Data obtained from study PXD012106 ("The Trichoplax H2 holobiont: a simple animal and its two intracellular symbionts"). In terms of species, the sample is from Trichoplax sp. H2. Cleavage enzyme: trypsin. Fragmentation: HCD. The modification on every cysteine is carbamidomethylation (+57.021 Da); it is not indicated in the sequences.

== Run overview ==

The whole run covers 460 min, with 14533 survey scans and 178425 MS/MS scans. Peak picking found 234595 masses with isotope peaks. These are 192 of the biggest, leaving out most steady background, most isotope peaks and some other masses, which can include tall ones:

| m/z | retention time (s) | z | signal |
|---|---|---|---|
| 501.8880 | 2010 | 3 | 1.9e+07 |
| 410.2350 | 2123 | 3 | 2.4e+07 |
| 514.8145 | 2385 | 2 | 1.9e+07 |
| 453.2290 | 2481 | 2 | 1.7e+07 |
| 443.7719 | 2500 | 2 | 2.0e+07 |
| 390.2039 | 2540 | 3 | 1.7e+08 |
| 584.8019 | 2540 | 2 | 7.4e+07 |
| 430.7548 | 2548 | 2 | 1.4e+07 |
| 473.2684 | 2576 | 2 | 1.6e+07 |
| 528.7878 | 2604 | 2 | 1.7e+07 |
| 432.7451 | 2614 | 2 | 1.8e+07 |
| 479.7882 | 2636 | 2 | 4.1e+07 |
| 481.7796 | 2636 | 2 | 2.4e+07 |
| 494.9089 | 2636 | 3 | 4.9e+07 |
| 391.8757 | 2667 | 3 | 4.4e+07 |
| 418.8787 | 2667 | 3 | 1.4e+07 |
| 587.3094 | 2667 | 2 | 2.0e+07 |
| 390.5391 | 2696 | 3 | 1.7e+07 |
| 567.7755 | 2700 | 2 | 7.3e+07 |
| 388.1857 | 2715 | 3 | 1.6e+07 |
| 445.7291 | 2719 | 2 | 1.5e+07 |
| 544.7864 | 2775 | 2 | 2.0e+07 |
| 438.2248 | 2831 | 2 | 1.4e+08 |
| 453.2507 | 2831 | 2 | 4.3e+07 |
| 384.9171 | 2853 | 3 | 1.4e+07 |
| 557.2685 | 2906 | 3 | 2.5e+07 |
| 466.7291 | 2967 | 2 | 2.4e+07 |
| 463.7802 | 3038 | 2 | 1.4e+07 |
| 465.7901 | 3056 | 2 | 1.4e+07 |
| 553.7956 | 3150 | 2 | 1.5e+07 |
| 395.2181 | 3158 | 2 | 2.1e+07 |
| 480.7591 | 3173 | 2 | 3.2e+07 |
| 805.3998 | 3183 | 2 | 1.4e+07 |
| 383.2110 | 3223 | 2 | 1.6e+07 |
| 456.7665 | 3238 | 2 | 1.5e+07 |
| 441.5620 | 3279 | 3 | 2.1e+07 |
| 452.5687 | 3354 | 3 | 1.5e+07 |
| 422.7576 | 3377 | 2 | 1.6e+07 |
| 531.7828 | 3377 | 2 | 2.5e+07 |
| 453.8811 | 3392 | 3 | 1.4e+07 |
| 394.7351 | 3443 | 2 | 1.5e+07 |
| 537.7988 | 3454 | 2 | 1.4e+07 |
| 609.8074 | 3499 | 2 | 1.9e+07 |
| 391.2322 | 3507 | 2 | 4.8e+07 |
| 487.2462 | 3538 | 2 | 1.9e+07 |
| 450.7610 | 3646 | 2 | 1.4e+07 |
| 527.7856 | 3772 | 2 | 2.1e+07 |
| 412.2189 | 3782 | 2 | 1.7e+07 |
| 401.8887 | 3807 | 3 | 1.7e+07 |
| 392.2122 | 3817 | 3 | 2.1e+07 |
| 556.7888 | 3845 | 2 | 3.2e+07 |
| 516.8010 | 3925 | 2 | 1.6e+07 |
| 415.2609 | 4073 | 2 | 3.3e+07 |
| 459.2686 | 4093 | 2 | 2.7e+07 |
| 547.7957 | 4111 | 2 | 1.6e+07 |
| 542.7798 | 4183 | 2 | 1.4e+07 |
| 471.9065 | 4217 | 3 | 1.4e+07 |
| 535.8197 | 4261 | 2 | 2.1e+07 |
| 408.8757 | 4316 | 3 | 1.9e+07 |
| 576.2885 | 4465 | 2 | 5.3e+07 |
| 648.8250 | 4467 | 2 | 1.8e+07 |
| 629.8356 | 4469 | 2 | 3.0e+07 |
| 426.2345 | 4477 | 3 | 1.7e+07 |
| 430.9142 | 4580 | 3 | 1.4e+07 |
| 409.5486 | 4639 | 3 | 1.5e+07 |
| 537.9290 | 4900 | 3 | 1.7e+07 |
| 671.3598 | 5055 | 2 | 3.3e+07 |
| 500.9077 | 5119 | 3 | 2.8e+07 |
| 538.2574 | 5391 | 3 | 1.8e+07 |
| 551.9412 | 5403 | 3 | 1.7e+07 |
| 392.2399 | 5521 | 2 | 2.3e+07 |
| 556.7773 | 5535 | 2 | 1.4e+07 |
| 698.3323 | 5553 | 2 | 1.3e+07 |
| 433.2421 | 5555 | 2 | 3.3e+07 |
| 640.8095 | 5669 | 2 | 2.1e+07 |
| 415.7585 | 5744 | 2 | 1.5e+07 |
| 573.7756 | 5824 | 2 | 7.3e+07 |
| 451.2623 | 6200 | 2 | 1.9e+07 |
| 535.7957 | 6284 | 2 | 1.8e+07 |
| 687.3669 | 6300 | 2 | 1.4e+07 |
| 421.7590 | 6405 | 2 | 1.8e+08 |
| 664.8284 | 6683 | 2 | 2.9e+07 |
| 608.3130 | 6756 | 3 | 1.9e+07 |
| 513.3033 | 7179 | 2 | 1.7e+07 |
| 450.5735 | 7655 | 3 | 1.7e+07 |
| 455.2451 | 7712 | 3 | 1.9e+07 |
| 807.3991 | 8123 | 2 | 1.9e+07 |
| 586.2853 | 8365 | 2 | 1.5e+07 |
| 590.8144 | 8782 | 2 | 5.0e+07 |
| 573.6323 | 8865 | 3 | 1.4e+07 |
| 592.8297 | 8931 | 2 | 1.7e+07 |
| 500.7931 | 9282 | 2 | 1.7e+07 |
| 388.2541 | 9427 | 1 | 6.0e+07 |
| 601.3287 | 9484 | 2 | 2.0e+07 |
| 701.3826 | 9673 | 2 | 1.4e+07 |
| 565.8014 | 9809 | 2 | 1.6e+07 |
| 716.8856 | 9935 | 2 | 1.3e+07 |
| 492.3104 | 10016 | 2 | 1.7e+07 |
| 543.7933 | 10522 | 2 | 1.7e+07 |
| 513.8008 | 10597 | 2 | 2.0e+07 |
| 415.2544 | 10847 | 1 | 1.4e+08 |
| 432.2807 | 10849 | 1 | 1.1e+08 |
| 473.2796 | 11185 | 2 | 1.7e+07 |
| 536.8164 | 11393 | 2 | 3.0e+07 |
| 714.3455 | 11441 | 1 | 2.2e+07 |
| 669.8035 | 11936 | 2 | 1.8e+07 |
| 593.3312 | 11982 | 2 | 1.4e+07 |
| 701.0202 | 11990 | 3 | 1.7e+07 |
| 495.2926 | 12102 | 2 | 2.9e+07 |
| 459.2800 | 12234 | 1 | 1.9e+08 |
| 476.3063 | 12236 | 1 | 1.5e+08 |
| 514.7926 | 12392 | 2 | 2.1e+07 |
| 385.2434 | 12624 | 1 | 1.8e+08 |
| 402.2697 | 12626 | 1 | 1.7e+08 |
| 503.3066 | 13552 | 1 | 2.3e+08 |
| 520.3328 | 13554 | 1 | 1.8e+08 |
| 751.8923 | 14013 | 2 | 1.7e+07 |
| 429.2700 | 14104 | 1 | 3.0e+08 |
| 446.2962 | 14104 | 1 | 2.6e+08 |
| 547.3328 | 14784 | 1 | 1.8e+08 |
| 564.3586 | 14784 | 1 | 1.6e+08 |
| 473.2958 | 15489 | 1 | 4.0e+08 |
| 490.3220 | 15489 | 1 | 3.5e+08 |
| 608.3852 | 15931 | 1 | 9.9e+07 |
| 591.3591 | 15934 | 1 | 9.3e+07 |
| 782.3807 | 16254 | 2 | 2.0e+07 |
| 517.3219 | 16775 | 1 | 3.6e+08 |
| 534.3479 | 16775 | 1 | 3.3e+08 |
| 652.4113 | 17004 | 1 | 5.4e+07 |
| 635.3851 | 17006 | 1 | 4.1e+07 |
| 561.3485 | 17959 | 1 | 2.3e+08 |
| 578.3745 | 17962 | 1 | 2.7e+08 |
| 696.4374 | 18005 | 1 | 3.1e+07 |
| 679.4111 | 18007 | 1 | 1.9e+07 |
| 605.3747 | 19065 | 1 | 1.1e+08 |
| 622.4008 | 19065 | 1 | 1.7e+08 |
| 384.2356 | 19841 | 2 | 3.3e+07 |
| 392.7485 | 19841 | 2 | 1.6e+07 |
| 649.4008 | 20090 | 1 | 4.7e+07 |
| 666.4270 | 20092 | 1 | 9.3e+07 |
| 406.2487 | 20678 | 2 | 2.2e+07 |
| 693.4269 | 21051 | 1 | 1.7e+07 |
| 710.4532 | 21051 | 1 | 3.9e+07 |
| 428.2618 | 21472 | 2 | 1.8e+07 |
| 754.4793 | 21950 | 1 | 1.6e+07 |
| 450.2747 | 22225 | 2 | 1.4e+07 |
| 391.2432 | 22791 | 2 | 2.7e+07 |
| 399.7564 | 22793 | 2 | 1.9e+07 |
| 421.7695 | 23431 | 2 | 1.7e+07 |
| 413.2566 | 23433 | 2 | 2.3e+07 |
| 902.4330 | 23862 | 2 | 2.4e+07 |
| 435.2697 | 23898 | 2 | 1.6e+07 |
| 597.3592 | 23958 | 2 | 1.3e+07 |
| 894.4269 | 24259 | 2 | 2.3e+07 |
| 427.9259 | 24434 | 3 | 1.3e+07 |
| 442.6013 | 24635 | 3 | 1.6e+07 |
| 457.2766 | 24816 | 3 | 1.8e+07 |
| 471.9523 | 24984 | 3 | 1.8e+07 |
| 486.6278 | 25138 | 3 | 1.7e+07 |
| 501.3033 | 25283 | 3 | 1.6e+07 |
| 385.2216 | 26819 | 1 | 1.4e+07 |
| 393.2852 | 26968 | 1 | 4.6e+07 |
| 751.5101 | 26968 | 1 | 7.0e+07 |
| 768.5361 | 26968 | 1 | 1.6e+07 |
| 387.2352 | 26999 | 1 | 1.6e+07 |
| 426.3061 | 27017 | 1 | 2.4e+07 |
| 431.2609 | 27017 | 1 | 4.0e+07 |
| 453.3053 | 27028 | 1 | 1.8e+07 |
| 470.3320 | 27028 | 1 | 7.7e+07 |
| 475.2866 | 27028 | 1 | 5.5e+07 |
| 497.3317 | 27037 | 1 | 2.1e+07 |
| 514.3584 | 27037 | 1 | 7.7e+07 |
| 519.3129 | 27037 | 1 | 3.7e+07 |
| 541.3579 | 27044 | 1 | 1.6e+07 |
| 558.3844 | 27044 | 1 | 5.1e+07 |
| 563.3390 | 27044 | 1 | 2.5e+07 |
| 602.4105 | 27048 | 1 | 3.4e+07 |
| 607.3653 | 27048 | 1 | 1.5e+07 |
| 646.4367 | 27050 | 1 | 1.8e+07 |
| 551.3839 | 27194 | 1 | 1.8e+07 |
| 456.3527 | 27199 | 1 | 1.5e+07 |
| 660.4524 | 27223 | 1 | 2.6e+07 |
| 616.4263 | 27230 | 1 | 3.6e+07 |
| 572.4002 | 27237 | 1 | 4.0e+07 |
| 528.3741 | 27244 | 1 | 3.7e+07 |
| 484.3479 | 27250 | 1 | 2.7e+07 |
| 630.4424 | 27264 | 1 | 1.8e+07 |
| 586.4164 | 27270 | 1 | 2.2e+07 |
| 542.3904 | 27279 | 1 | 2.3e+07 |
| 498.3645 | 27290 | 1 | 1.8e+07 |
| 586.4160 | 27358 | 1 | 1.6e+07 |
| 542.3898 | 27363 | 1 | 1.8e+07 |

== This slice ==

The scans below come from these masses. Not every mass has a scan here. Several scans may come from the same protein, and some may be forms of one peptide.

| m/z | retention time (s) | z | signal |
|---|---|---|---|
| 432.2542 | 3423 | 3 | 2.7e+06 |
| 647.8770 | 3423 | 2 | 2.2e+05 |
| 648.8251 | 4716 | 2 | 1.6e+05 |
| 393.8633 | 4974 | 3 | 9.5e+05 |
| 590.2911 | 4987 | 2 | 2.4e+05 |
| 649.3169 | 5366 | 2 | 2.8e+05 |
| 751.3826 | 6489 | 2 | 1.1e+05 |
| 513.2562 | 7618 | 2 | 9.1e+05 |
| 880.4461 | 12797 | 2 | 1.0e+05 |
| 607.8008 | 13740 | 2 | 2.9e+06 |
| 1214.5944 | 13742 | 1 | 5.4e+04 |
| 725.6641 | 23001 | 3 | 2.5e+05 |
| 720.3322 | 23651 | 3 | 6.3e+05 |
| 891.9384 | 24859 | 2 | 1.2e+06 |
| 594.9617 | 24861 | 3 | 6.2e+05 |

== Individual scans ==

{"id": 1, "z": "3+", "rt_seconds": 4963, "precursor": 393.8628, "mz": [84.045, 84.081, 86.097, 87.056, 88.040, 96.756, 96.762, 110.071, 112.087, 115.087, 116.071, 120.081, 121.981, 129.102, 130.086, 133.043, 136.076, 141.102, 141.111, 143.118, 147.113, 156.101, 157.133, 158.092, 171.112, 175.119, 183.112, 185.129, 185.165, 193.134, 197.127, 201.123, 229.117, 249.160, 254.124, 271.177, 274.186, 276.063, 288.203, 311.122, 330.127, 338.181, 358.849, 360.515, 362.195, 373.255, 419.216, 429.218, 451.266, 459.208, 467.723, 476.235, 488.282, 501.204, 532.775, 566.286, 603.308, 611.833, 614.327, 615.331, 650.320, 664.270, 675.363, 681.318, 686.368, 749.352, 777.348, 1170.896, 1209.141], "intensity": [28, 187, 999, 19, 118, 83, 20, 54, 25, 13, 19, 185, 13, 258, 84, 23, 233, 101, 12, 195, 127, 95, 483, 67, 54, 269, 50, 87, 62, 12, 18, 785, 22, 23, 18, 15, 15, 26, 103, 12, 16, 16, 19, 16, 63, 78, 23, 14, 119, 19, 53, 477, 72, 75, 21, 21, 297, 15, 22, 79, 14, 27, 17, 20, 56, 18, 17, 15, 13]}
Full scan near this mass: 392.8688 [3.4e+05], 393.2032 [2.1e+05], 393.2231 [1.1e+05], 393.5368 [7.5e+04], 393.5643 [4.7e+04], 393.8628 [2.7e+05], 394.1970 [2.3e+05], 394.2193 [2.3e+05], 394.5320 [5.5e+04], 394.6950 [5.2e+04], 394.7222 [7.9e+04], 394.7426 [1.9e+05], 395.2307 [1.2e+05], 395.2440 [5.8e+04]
Top hit: DINRDDYLR [99%]
From: Fibrinogen C-terminal domain-containing protein (TRIADDRAFT_59881, B3S6P7, Trichoplax adhaerens)
Labelled peaks:
| m/z | ion |
|---|---|
| 86.097 | immonium L/I |
| 87.056 | immonium N |
| 88.040 | a1 |
| 112.087 | immonium R-NH3 |
| 136.076 | immonium Y |
| 158.092 | y1-NH3 |
| 175.119 | y1 |
| 201.123 | a2 |
| 229.117 | b2 |
| 271.177 | y2-NH3 |
| 288.203 | y2 |
| 419.216 | y6++ |
| 451.266 | y3 |
| 467.723 | y7-NH3++ |
| 476.235 | y7++ |
| 501.204 | internal NRDD |
| 532.775 | y8++ |
| 566.286 | y4 |
| 681.318 | y5 |

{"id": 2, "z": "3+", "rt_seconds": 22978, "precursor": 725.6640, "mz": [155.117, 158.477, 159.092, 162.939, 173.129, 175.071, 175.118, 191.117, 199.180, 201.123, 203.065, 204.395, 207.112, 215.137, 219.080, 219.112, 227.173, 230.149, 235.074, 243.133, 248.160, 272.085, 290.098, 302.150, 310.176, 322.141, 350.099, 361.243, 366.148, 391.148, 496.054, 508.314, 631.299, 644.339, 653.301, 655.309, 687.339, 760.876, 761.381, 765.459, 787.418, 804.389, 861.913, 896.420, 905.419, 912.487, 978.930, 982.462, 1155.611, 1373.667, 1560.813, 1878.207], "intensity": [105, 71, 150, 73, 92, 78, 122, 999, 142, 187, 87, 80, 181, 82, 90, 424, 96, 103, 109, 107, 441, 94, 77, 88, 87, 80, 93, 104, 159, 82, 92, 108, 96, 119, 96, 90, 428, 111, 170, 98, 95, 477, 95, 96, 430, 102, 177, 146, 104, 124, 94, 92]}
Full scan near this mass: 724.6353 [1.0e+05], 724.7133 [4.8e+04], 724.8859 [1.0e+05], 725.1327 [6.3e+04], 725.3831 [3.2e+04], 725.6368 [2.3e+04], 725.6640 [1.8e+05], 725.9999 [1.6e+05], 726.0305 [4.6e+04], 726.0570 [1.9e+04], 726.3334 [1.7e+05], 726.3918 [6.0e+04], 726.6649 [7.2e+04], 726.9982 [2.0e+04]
Top hit: FAM[Oxidation]SDSFSMENFKEFLTK [99%]
From: Protein disulfide-isomerase (TRIADDRAFT_63251, B3RSE4, Trichoplax adhaerens)
Labelled peaks:
| m/z | ion |
|---|---|
| 175.071 | internal SD-CO |
| 191.117 | a2 |
| 203.065 | internal SD |
| 215.137 | internal LT |
| 219.080 | internal AM[Oxidation] |
| 219.112 | b2 |
| 230.149 | y2-H2O |
| 235.074 | internal M[Oxidation]S |
| 248.160 | y2 |
| 272.085 | internal SDS-H2O |
| 290.098 | internal SDS |
| 302.150 | b3-CH4SO |
| 310.176 | y5-H2O++ |
| 322.141 | internal SFS |
| 350.099 | internal M[Oxidation]SD |
| 361.243 | y3 |
| 366.148 | b3 |
| 508.314 | y4 |
| 687.339 | y11++ |
| 760.876 | y12++ |
| 761.381 | y12++ M+1 |
| 765.459 | y6 |
| 804.389 | y13++ |
| 861.913 | y14++ |
| 896.420 | y15-H2O++ |
| 905.419 | y15++ |
| 978.930 | y16++ |
| 1155.611 | y9 |
| 1373.667 | y11 |

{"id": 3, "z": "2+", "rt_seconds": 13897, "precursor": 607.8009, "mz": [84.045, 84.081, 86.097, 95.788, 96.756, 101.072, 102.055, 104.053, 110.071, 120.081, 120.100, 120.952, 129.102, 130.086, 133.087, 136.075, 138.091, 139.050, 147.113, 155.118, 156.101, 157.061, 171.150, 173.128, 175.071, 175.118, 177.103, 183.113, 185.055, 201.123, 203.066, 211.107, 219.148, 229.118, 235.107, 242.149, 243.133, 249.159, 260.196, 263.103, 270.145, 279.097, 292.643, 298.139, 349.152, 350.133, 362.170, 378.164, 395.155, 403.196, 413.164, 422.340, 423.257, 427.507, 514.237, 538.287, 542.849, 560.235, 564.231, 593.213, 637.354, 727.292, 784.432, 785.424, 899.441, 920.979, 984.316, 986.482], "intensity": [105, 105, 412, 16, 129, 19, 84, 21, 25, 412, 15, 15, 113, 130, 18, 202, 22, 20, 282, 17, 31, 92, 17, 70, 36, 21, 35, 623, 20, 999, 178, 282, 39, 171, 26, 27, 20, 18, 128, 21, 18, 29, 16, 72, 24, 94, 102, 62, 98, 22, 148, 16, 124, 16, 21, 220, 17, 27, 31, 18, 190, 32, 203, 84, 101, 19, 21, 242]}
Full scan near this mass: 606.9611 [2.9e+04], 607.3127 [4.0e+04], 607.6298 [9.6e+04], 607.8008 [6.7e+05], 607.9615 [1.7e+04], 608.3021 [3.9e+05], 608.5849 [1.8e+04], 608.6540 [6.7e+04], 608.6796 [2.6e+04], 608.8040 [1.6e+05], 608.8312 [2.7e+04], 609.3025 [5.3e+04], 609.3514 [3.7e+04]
Top hit: EVSDFVDYIK [99%]
From: Protein disulfide-isomerase (TRIADDRAFT_63251, B3RSE4, Trichoplax adhaerens)
Labelled peaks:
| m/z | ion |
|---|---|
| 84.045 | immonium E-H2O |
| 84.081 | immonium K-NH3 |
| 86.097 | immonium L/I |
| 102.055 | a1 |
| 120.081 | immonium F |
| 129.102 | y1-H2O |
| 130.086 | y1-NH3 |
| 136.075 | immonium Y |
| 147.113 | y1 |
| 175.071 | internal SD-CO |
| 185.055 | internal SD-H2O |
| 201.123 | a2 |
| 203.066 | internal SD |
| 211.107 | b2-H2O |
| 229.118 | b2 |
| 235.107 | internal DF-CO |
| 260.196 | y2 |
| 263.103 | internal DF |
| 279.097 | internal DY |
| 298.139 | b3-H2O |
| 350.133 | internal SDF |
| 362.170 | internal DFV |
| 378.164 | internal VDY |
| 413.164 | b4-H2O |
| 423.257 | y3 |
| 538.287 | y4 |
| 560.235 | b5-H2O |
| 637.354 | y5 |
| 899.441 | y7 |
| 986.482 | y8 |

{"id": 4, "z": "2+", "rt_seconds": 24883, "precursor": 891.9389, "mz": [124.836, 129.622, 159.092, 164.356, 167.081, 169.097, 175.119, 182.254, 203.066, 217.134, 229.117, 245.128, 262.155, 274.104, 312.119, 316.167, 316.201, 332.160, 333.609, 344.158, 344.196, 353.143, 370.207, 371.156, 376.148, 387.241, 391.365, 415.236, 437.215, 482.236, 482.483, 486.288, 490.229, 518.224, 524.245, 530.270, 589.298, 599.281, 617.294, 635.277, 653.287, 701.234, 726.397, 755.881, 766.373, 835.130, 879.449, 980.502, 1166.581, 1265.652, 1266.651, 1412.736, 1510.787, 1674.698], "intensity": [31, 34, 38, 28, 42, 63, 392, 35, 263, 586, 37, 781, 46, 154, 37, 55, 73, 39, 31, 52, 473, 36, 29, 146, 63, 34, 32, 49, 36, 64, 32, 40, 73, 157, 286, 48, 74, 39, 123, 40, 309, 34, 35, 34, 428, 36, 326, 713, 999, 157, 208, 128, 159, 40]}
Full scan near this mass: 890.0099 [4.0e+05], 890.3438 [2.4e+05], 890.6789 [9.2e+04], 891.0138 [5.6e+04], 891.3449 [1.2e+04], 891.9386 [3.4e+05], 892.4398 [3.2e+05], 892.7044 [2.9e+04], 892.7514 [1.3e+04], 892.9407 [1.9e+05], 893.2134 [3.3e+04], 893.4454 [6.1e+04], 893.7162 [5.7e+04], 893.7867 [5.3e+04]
Top hit: SDAPFVWTLIESFDR [99%]
From: Fibrinogen C-terminal domain-containing protein (TRIADDRAFT_59881, B3S6P7, Trichoplax adhaerens)
Labelled peaks:
| m/z | ion |
|---|---|
| 159.092 | immonium W |
| 169.097 | internal AP |
| 175.119 | y1 |
| 203.066 | b2 |
| 217.134 | internal PF-CO |
| 245.128 | internal PF |
| 274.104 | b3 |
| 316.167 | internal APF |
| 344.196 | internal PFV |
| 353.143 | b4-H2O |
| 371.156 | b4 |
| 415.236 | internal APFV |
| 437.215 | y3 |
| 490.229 | a5 |
| 518.224 | b5 |
| 524.245 | y4 |
| 589.298 | a6 |
| 599.281 | b6-H2O |
| 617.294 | b6 |
| 635.277 | y5-H2O |
| 653.287 | y5 |
| 766.373 | y6 |
| 879.449 | y7 |
| 980.502 | y8 |
| 1166.581 | y9 |
| 1265.652 | y10 |
| 1266.651 | y10 M+1 |

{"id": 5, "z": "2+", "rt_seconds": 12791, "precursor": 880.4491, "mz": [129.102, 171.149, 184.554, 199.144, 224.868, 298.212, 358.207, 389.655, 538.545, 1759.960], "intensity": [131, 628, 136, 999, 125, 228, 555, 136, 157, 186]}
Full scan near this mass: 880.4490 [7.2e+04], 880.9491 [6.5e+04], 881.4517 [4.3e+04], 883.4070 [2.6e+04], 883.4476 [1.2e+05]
Top hit: VVVASNFDEIVNDPNK [60%]
From: Protein disulfide-isomerase (TRIADDRAFT_63251, B3RSE4, Trichoplax adhaerens), if the peptide is right
Labelled peaks:
| m/z | ion |
|---|---|
| 129.102 | y1-H2O |
| 171.149 | a2 |
| 199.144 | b2 |
| 298.212 | b3 |
| 358.207 | y3 |

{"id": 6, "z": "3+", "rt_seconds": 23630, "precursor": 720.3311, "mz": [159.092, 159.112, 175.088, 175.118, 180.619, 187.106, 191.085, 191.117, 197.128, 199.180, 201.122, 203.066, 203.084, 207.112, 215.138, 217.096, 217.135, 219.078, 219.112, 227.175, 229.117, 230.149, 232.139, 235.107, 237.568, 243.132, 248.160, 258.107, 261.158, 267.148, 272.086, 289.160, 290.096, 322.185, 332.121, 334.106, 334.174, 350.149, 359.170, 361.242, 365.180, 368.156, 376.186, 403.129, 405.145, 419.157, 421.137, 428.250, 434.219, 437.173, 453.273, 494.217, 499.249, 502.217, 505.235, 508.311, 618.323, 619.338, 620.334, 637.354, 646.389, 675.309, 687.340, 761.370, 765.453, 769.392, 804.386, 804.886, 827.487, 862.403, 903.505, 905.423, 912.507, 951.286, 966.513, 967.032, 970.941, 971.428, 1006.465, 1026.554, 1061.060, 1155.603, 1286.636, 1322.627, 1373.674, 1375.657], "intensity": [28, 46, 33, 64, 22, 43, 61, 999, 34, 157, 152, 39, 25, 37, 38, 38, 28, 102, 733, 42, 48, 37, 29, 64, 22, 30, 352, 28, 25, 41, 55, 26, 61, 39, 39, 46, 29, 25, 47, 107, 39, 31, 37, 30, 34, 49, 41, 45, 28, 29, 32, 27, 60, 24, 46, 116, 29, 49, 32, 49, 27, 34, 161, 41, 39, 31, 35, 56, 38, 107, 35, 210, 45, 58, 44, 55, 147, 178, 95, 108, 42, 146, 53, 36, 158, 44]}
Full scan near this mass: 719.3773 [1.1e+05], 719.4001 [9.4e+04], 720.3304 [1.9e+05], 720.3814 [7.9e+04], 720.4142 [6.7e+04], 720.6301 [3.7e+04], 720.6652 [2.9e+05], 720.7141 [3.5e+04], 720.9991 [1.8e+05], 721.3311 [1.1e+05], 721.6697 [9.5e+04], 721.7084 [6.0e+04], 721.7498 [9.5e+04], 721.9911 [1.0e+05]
Against scan 2, this peptide measures about 16.00 Da lighter. Shared peaks include that scan's y3, y4, y6, y9, y11, y11++, y13++ and y15++. Moved by the same mass, divided by the ion's charge: scan 2's b3 to 350.149, y16++ to 970.941.
Top hit: FAMSDSFSMENFKEFLTK [99%]
From: Protein disulfide-isomerase (TRIADDRAFT_63251, B3RSE4, Trichoplax adhaerens)
Labelled peaks:
| m/z | ion |
|---|---|
| 175.088 | internal AM-CO |
| 191.085 | internal MS-CO |
| 191.117 | a2 |
| 197.128 | internal LT-H2O |
| 203.066 | internal SD |
| 203.084 | internal AM |
| 207.112 | internal SF-CO |
| 215.138 | internal LT |
| 217.096 | internal SF-H2O |
| 219.078 | internal MS |
| 219.112 | b2 |
| 230.149 | y2-H2O |
| 235.107 | internal SF |
| 248.160 | y2 |
| 261.158 | internal FL |
| 272.086 | internal SDS-H2O |
| 290.096 | internal SDS |
| 334.106 | internal MSD |
| 350.149 | b3 |
| 361.242 | y3 |
| 405.145 | internal AMSD |
| 421.137 | internal MSDS |
| 508.311 | y4 |
| 619.338 | y5-H2O |
| 620.334 | y5-NH3 |
| 637.354 | y5 |
| 687.340 | y11++ |
| 765.453 | y6 |
| 804.386 | y13++ |
| 804.886 | y13++ M+1 |
| 905.423 | y15++ |
| 912.507 | y7 |
| 970.941 | y16++ |
| 1006.465 | y17++ |
| 1026.554 | y8 |
| 1155.603 | y9 |
| 1286.636 | y10 |
| 1373.674 | y11 |

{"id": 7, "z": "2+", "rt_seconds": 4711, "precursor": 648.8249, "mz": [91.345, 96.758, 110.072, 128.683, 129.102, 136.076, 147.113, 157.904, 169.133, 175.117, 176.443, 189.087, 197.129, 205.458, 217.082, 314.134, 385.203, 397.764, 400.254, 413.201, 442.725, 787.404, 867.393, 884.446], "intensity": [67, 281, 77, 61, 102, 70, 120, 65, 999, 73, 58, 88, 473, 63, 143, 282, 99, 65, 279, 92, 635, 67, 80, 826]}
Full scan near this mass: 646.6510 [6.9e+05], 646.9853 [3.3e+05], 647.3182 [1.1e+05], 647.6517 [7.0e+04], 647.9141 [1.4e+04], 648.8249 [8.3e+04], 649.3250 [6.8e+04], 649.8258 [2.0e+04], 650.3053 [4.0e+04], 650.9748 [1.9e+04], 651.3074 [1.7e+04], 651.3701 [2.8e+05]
Top hit: SEPVPASNDGPVK [99%]
From: Protein disulfide-isomerase (TRIADDRAFT_63251, B3RSE4, Trichoplax adhaerens)
Labelled peaks:
| m/z | ion |
|---|---|
| 129.102 | y1-H2O |
| 147.113 | y1 |
| 169.133 | internal PV-CO |
| 189.087 | a2 |
| 197.129 | internal PV |
| 217.082 | b2 |
| 314.134 | b3 |
| 400.254 | y4 |
| 413.201 | b4 |
| 442.725 | y9++ |
| 884.446 | y9 |

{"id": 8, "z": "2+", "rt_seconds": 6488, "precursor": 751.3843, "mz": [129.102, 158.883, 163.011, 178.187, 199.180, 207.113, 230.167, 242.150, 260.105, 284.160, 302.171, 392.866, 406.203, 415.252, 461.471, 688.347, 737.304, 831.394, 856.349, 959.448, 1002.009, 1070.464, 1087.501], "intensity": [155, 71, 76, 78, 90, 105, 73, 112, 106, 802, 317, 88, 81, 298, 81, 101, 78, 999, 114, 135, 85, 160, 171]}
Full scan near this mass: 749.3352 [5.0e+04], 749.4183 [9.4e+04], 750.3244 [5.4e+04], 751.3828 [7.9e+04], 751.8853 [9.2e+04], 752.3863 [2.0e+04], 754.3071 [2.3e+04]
Top hit: STLIQQPNDVSGSR [90%]
From: Daxx histone-binding domain-containing protein (TRIADDRAFT_53136, B3RNE4, Trichoplax adhaerens)
Labelled peaks:
| m/z | ion |
|---|---|
| 242.150 | internal IQ |
| 284.160 | b3-H2O |
| 302.171 | b3 |
| 406.203 | y4 |
| 415.252 | b4 |
| 831.394 | y8 |
| 959.448 | y9 |
| 1087.501 | y10 |

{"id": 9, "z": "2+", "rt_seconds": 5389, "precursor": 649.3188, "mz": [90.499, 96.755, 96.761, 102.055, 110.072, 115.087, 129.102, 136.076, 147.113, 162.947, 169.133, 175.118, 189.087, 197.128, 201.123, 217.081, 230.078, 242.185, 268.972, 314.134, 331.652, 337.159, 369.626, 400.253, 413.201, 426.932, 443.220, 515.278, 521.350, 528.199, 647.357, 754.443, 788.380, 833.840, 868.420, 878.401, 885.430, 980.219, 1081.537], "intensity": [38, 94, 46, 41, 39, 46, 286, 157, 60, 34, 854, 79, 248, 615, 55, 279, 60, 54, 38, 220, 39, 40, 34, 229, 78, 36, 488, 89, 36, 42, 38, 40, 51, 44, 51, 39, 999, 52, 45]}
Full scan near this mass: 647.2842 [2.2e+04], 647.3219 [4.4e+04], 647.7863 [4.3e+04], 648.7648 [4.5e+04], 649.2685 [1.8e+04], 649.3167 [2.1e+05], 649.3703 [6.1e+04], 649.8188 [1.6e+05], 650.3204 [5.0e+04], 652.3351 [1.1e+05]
Relative to scan 7, this peptide measures about 0.99 Da heavier. Shared peaks include scan 7's b2, b3, b4, y1 and y4. Shifted by that mass, divided by the ion's charge: scan 7's y9 to 885.430, y9++ to 443.220.
Top hit: SEPVPASN[Deamidated]DGPVK [95%]
From: Protein disulfide-isomerase (TRIADDRAFT_63251, B3RSE4, Trichoplax adhaerens)
Labelled peaks:
| m/z | ion |
|---|---|
| 102.055 | immonium E |
| 129.102 | y1-H2O |
| 147.113 | y1 |
| 169.133 | internal PV-CO |
| 189.087 | a2 |
| 197.128 | internal PV |
| 217.081 | b2 |
| 314.134 | b3 |
| 400.253 | y4 |
| 413.201 | b4 |
| 443.220 | y9++ |
| 515.278 | y5 |
| 788.380 | y8 |
| 885.430 | y9 |
| 1081.537 | y11 |

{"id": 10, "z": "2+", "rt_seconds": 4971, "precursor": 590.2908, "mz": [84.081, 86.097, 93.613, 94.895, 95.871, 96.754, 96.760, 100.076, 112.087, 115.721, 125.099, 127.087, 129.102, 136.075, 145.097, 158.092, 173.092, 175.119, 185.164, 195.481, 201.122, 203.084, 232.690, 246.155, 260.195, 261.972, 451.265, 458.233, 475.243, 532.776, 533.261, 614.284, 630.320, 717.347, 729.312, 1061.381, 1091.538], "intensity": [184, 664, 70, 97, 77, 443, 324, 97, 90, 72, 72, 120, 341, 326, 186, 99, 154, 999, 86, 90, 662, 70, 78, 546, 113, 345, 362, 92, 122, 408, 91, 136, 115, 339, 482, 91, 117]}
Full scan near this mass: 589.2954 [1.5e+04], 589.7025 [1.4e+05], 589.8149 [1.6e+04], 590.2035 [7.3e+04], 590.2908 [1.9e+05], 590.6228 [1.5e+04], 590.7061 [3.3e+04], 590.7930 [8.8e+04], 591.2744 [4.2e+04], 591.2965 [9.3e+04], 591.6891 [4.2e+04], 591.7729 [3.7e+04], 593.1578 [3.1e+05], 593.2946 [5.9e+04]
The same neutral mass as scan 1, at another charge and at about the same time. Recurring here: that scan's y1, y3 and y8++.
Top hit: DINRDDYLR [95%]
From: Fibrinogen C-terminal domain-containing protein (TRIADDRAFT_59881, B3S6P7, Trichoplax adhaerens)
Labelled peaks:
| m/z | ion |
|---|---|
| 86.097 | immonium L/I |
| 112.087 | immonium R-NH3 |
| 136.075 | immonium Y |
| 158.092 | y1-NH3 |
| 175.119 | y1 |
| 201.122 | a2 |
| 451.265 | y3 |
| 532.776 | y8++ |
| 614.284 | b5 |
| 729.312 | b6 |

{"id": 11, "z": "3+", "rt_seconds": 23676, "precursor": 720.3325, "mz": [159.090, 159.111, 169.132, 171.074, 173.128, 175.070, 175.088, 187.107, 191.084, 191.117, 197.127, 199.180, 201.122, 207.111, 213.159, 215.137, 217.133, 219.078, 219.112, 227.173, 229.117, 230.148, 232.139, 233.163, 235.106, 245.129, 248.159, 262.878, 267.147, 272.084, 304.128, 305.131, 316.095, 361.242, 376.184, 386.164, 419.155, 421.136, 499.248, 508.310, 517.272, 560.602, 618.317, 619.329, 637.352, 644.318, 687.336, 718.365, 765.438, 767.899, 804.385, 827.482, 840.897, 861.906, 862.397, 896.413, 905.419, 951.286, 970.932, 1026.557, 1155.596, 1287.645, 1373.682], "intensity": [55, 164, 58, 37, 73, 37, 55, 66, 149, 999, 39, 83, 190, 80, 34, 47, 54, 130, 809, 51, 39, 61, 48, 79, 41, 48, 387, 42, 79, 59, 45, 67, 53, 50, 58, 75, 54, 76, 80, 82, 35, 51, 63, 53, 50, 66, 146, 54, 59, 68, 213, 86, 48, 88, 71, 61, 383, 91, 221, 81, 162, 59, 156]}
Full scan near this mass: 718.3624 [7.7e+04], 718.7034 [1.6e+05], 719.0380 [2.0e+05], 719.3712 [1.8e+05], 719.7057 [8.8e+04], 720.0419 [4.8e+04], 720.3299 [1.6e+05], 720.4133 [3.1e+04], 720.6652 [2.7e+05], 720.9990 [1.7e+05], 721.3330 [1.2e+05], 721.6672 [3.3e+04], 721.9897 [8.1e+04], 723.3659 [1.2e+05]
The same precursor as scan 6. Shared peaks include that scan's y6, y8, y9, y11, y11++, y13++, y15++ and y16++.
Top hit: FAMSDSFSMENFKEFLTK [99%]
From: Protein disulfide-isomerase (TRIADDRAFT_63251, B3RSE4, Trichoplax adhaerens)
Labelled peaks:
| m/z | ion |
|---|---|
| 191.084 | internal MS-CO |
| 191.117 | a2 |
| 197.127 | internal LT-H2O |
| 207.111 | internal SF-CO |
| 215.137 | internal LT |
| 219.078 | internal MS |
| 219.112 | b2 |
| 230.148 | y2-H2O |
| 235.106 | internal SF |
| 248.159 | y2 |
| 361.242 | y3 |
| 421.136 | internal MSDS |
| 508.310 | y4 |
| 637.352 | y5 |
| 687.336 | y11++ |
| 765.438 | y6 |
| 804.385 | y13++ |
| 861.906 | y14++ |
| 896.413 | y15-H2O++ |
| 905.419 | y15++ |
| 970.932 | y16++ |
| 1026.557 | y8 |
| 1155.596 | y9 |
| 1373.682 | y11 |

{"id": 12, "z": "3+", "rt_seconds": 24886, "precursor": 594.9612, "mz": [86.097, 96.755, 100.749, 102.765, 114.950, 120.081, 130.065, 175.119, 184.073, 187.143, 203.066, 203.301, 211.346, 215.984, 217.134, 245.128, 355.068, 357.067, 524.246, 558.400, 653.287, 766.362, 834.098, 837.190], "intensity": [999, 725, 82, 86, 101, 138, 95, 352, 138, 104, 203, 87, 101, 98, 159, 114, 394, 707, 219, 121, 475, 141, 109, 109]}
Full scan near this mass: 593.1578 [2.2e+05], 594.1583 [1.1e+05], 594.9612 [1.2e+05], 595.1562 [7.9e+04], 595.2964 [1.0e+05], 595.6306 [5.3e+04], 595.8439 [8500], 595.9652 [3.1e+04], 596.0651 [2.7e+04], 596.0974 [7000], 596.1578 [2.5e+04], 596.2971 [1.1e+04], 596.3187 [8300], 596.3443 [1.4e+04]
Same neutral mass as scan 4, at another charge and at about the same time. Shared peaks include that scan's b2, y1, y4 and y5.
Top hit: SDAPFVWTLIESFDR [90%]
From: Fibrinogen C-terminal domain-containing protein (TRIADDRAFT_59881, B3S6P7, Trichoplax adhaerens)
Labelled peaks:
| m/z | ion |
|---|---|
| 86.097 | immonium L/I |
| 120.081 | immonium F |
| 175.119 | y1 |
| 203.066 | b2 |
| 217.134 | internal PF-CO |
| 245.128 | internal PF |
| 524.246 | y4 |
| 653.287 | y5 |

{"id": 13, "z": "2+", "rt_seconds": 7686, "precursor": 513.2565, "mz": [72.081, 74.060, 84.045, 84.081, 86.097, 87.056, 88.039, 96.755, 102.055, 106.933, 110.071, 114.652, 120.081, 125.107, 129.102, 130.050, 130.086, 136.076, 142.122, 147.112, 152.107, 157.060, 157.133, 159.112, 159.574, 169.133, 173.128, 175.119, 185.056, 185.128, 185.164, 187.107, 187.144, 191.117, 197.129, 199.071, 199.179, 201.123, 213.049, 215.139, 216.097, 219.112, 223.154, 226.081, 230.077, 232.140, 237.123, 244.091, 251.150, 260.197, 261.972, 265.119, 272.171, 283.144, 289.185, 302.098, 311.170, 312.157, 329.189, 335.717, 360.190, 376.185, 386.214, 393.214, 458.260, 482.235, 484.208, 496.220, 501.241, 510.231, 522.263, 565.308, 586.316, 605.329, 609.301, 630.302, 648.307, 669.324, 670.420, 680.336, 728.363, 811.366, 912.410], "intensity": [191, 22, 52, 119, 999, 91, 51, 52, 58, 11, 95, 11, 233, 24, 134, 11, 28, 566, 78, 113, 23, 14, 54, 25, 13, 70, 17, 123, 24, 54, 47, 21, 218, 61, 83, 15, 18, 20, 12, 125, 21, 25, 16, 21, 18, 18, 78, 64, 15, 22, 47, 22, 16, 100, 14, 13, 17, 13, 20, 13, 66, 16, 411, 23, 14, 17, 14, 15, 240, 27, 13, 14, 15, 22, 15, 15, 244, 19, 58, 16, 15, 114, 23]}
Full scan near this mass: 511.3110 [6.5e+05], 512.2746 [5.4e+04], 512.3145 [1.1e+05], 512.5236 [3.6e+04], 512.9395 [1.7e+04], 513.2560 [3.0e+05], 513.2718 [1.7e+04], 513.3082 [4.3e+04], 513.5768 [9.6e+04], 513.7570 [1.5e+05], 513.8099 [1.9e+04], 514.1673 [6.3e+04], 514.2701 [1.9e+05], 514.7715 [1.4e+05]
Top hit: no confident match

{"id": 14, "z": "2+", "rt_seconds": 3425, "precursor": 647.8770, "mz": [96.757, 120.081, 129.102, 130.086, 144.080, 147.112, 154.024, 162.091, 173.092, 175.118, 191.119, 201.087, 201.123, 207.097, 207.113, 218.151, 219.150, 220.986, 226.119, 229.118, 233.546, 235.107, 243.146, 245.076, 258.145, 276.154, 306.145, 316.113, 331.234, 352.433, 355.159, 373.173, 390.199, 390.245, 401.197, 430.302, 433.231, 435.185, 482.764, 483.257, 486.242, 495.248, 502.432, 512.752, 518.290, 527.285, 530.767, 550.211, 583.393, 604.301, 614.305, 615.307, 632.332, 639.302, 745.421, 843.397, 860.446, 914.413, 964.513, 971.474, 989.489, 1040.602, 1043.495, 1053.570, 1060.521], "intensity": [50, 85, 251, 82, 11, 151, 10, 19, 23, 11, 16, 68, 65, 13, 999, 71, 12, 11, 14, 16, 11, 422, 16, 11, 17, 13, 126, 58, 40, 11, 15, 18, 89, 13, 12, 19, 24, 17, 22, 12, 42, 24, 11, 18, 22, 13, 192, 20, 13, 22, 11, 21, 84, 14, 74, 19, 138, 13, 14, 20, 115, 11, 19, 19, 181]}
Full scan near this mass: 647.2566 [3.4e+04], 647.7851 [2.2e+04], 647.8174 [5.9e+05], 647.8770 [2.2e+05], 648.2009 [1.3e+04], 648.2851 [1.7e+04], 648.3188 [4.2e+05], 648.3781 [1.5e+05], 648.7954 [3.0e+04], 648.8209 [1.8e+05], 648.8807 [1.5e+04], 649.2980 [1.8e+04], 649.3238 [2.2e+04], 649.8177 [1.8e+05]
Top hit: KLSGNDHIVIAK [90%]
From: Protein disulfide-isomerase (TRIADDRAFT_63251, B3RSE4, Trichoplax adhaerens)
Labelled peaks:
| m/z | ion |
|---|---|
| 129.102 | y1-H2O |
| 130.086 | y1-NH3 |
| 147.112 | y1 |
| 201.123 | y2-NH3 |
| 218.151 | y2 |
| 331.234 | y3 |
| 430.302 | y4 |
| 433.231 | b8++ |
| 482.764 | b9++ |
| 483.257 | b5-NH3 |
| 518.290 | y10-H2O++ |
| 527.285 | y10++ |
| 615.307 | b6 |
| 964.513 | b9 |
| 1053.570 | y10 |
Likely co-fragmented peptide: SFAEDINKNEK (2+, m/z 647.82): b2 235.107, y2 276.154, b3 306.145, y3 390.199, b4 435.185, b5 550.211, y5 632.332, y6 745.421, y7 860.446, y8 989.489, y9 1060.521

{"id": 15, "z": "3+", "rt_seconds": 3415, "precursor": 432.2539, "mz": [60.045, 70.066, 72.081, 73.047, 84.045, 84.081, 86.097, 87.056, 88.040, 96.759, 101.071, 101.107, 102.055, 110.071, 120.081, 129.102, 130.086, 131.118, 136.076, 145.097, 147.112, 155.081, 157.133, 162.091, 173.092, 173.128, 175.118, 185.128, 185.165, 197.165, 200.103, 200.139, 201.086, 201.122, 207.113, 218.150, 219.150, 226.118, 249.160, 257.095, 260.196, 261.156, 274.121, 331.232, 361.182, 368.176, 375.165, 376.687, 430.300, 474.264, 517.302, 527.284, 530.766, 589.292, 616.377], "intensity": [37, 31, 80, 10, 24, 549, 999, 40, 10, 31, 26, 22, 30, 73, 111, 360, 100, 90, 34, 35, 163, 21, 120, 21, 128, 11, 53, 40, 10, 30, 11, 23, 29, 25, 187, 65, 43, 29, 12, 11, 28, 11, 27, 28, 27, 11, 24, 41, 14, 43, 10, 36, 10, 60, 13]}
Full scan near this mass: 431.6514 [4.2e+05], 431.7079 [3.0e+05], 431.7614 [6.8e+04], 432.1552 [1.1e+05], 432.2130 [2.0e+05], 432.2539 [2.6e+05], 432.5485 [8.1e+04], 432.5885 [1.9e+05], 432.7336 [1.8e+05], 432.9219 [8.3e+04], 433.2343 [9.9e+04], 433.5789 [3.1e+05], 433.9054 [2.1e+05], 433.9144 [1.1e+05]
Same neutral mass as scan 14, at another charge and at about the same time. Shared peaks include that scan's y1, y2, y3, y4 and y10++.
Top hit: KLSGNDHIVIAK [99%]
From: Protein disulfide-isomerase (TRIADDRAFT_63251, B3RSE4, Trichoplax adhaerens)
Labelled peaks:
| m/z | ion |
|---|---|
| 60.045 | immonium S |
| 72.081 | immonium V |
| 84.081 | immonium K-NH3 |
| 86.097 | immonium L/I |
| 87.056 | immonium N |
| 88.040 | immonium D |
| 101.107 | a1 |
| 110.071 | immonium H |
| 129.102 | y1-H2O |
| 130.086 | y1-NH3 |
| 147.112 | y1 |
| 157.133 | internal IA-CO |
| 185.128 | internal IA |
| 200.139 | y2-H2O |
| 201.122 | y2-NH3 |
| 218.150 | y2 |
| 331.232 | y3 |
| 368.176 | b7-NH3++ |
| 376.687 | b7++ |
| 430.300 | y4 |
| 527.284 | y10++ |

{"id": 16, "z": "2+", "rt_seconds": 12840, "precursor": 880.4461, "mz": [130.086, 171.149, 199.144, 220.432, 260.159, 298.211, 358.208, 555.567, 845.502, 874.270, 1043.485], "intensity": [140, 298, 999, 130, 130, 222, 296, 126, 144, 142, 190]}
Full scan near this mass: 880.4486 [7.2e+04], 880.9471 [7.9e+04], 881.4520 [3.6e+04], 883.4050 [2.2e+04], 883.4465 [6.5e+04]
Top hit: VVVASNFDEIVNDPNK [90%]
From: Protein disulfide-isomerase (TRIADDRAFT_63251, B3RSE4, Trichoplax adhaerens)
Labelled peaks:
| m/z | ion |
|---|---|
| 130.086 | y1-NH3 |
| 171.149 | a2 |
| 199.144 | b2 |
| 298.211 | b3 |
| 358.208 | y3 |
| 1043.485 | y9 |

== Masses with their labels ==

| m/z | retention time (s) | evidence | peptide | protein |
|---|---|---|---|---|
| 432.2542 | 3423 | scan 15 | KLSGNDHIVIAK | Protein disulfide-isomerase (B3RSE4) |
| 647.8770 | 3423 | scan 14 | KLSGNDHIVIAK | Protein disulfide-isomerase (B3RSE4) |
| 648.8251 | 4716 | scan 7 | SEPVPASNDGPVK | Protein disulfide-isomerase (B3RSE4) |
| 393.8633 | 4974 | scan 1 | DINRDDYLR | Fibrinogen C-terminal domain-containing protein (B3S6P7) |
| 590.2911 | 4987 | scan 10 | DINRDDYLR | Fibrinogen C-terminal domain-containing protein (B3S6P7) |
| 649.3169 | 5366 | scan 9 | SEPVPASN[Deamidated]DGPVK | Protein disulfide-isomerase (B3RSE4) |
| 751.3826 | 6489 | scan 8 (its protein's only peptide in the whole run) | STLIQQPNDVSGSR | Daxx histone-binding domain-containing protein (B3RNE4) (rests on one peptide) |
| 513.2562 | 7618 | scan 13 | unlabelled | - |
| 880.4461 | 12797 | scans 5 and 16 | VVVASNFDEIVNDPNK | Protein disulfide-isomerase (B3RSE4) |
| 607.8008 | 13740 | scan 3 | EVSDFVDYIK | Protein disulfide-isomerase (B3RSE4) |
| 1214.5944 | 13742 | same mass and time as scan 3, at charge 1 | EVSDFVDYIK | Protein disulfide-isomerase (B3RSE4) |
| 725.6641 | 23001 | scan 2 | FAM[Oxidation]SDSFSMENFKEFLTK | Protein disulfide-isomerase (B3RSE4) |
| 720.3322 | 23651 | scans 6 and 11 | FAMSDSFSMENFKEFLTK | Protein disulfide-isomerase (B3RSE4) |
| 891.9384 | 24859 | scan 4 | SDAPFVWTLIESFDR | Fibrinogen C-terminal domain-containing protein (B3S6P7) |
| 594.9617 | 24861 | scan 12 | SDAPFVWTLIESFDR | Fibrinogen C-terminal domain-containing protein (B3S6P7) |

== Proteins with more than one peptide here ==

- Scans 1, 4, 10 and 12: 2 peptides of Fibrinogen C-terminal domain-containing protein (TRIADDRAFT_59881, B3S6P7, Trichoplax adhaerens). These scans cover residues 69-83 and 154-162 of its 270 residues.
- Scans 2, 3, 6, 7, 9, 11, 14, 15 and 16: 5 peptides of Protein disulfide-isomerase (TRIADDRAFT_63251, B3RSE4, Trichoplax adhaerens). These scans cover residues 304-321, 333-361, 388-399 and 438-447 of its 465 residues. Scan 5 may belong here too.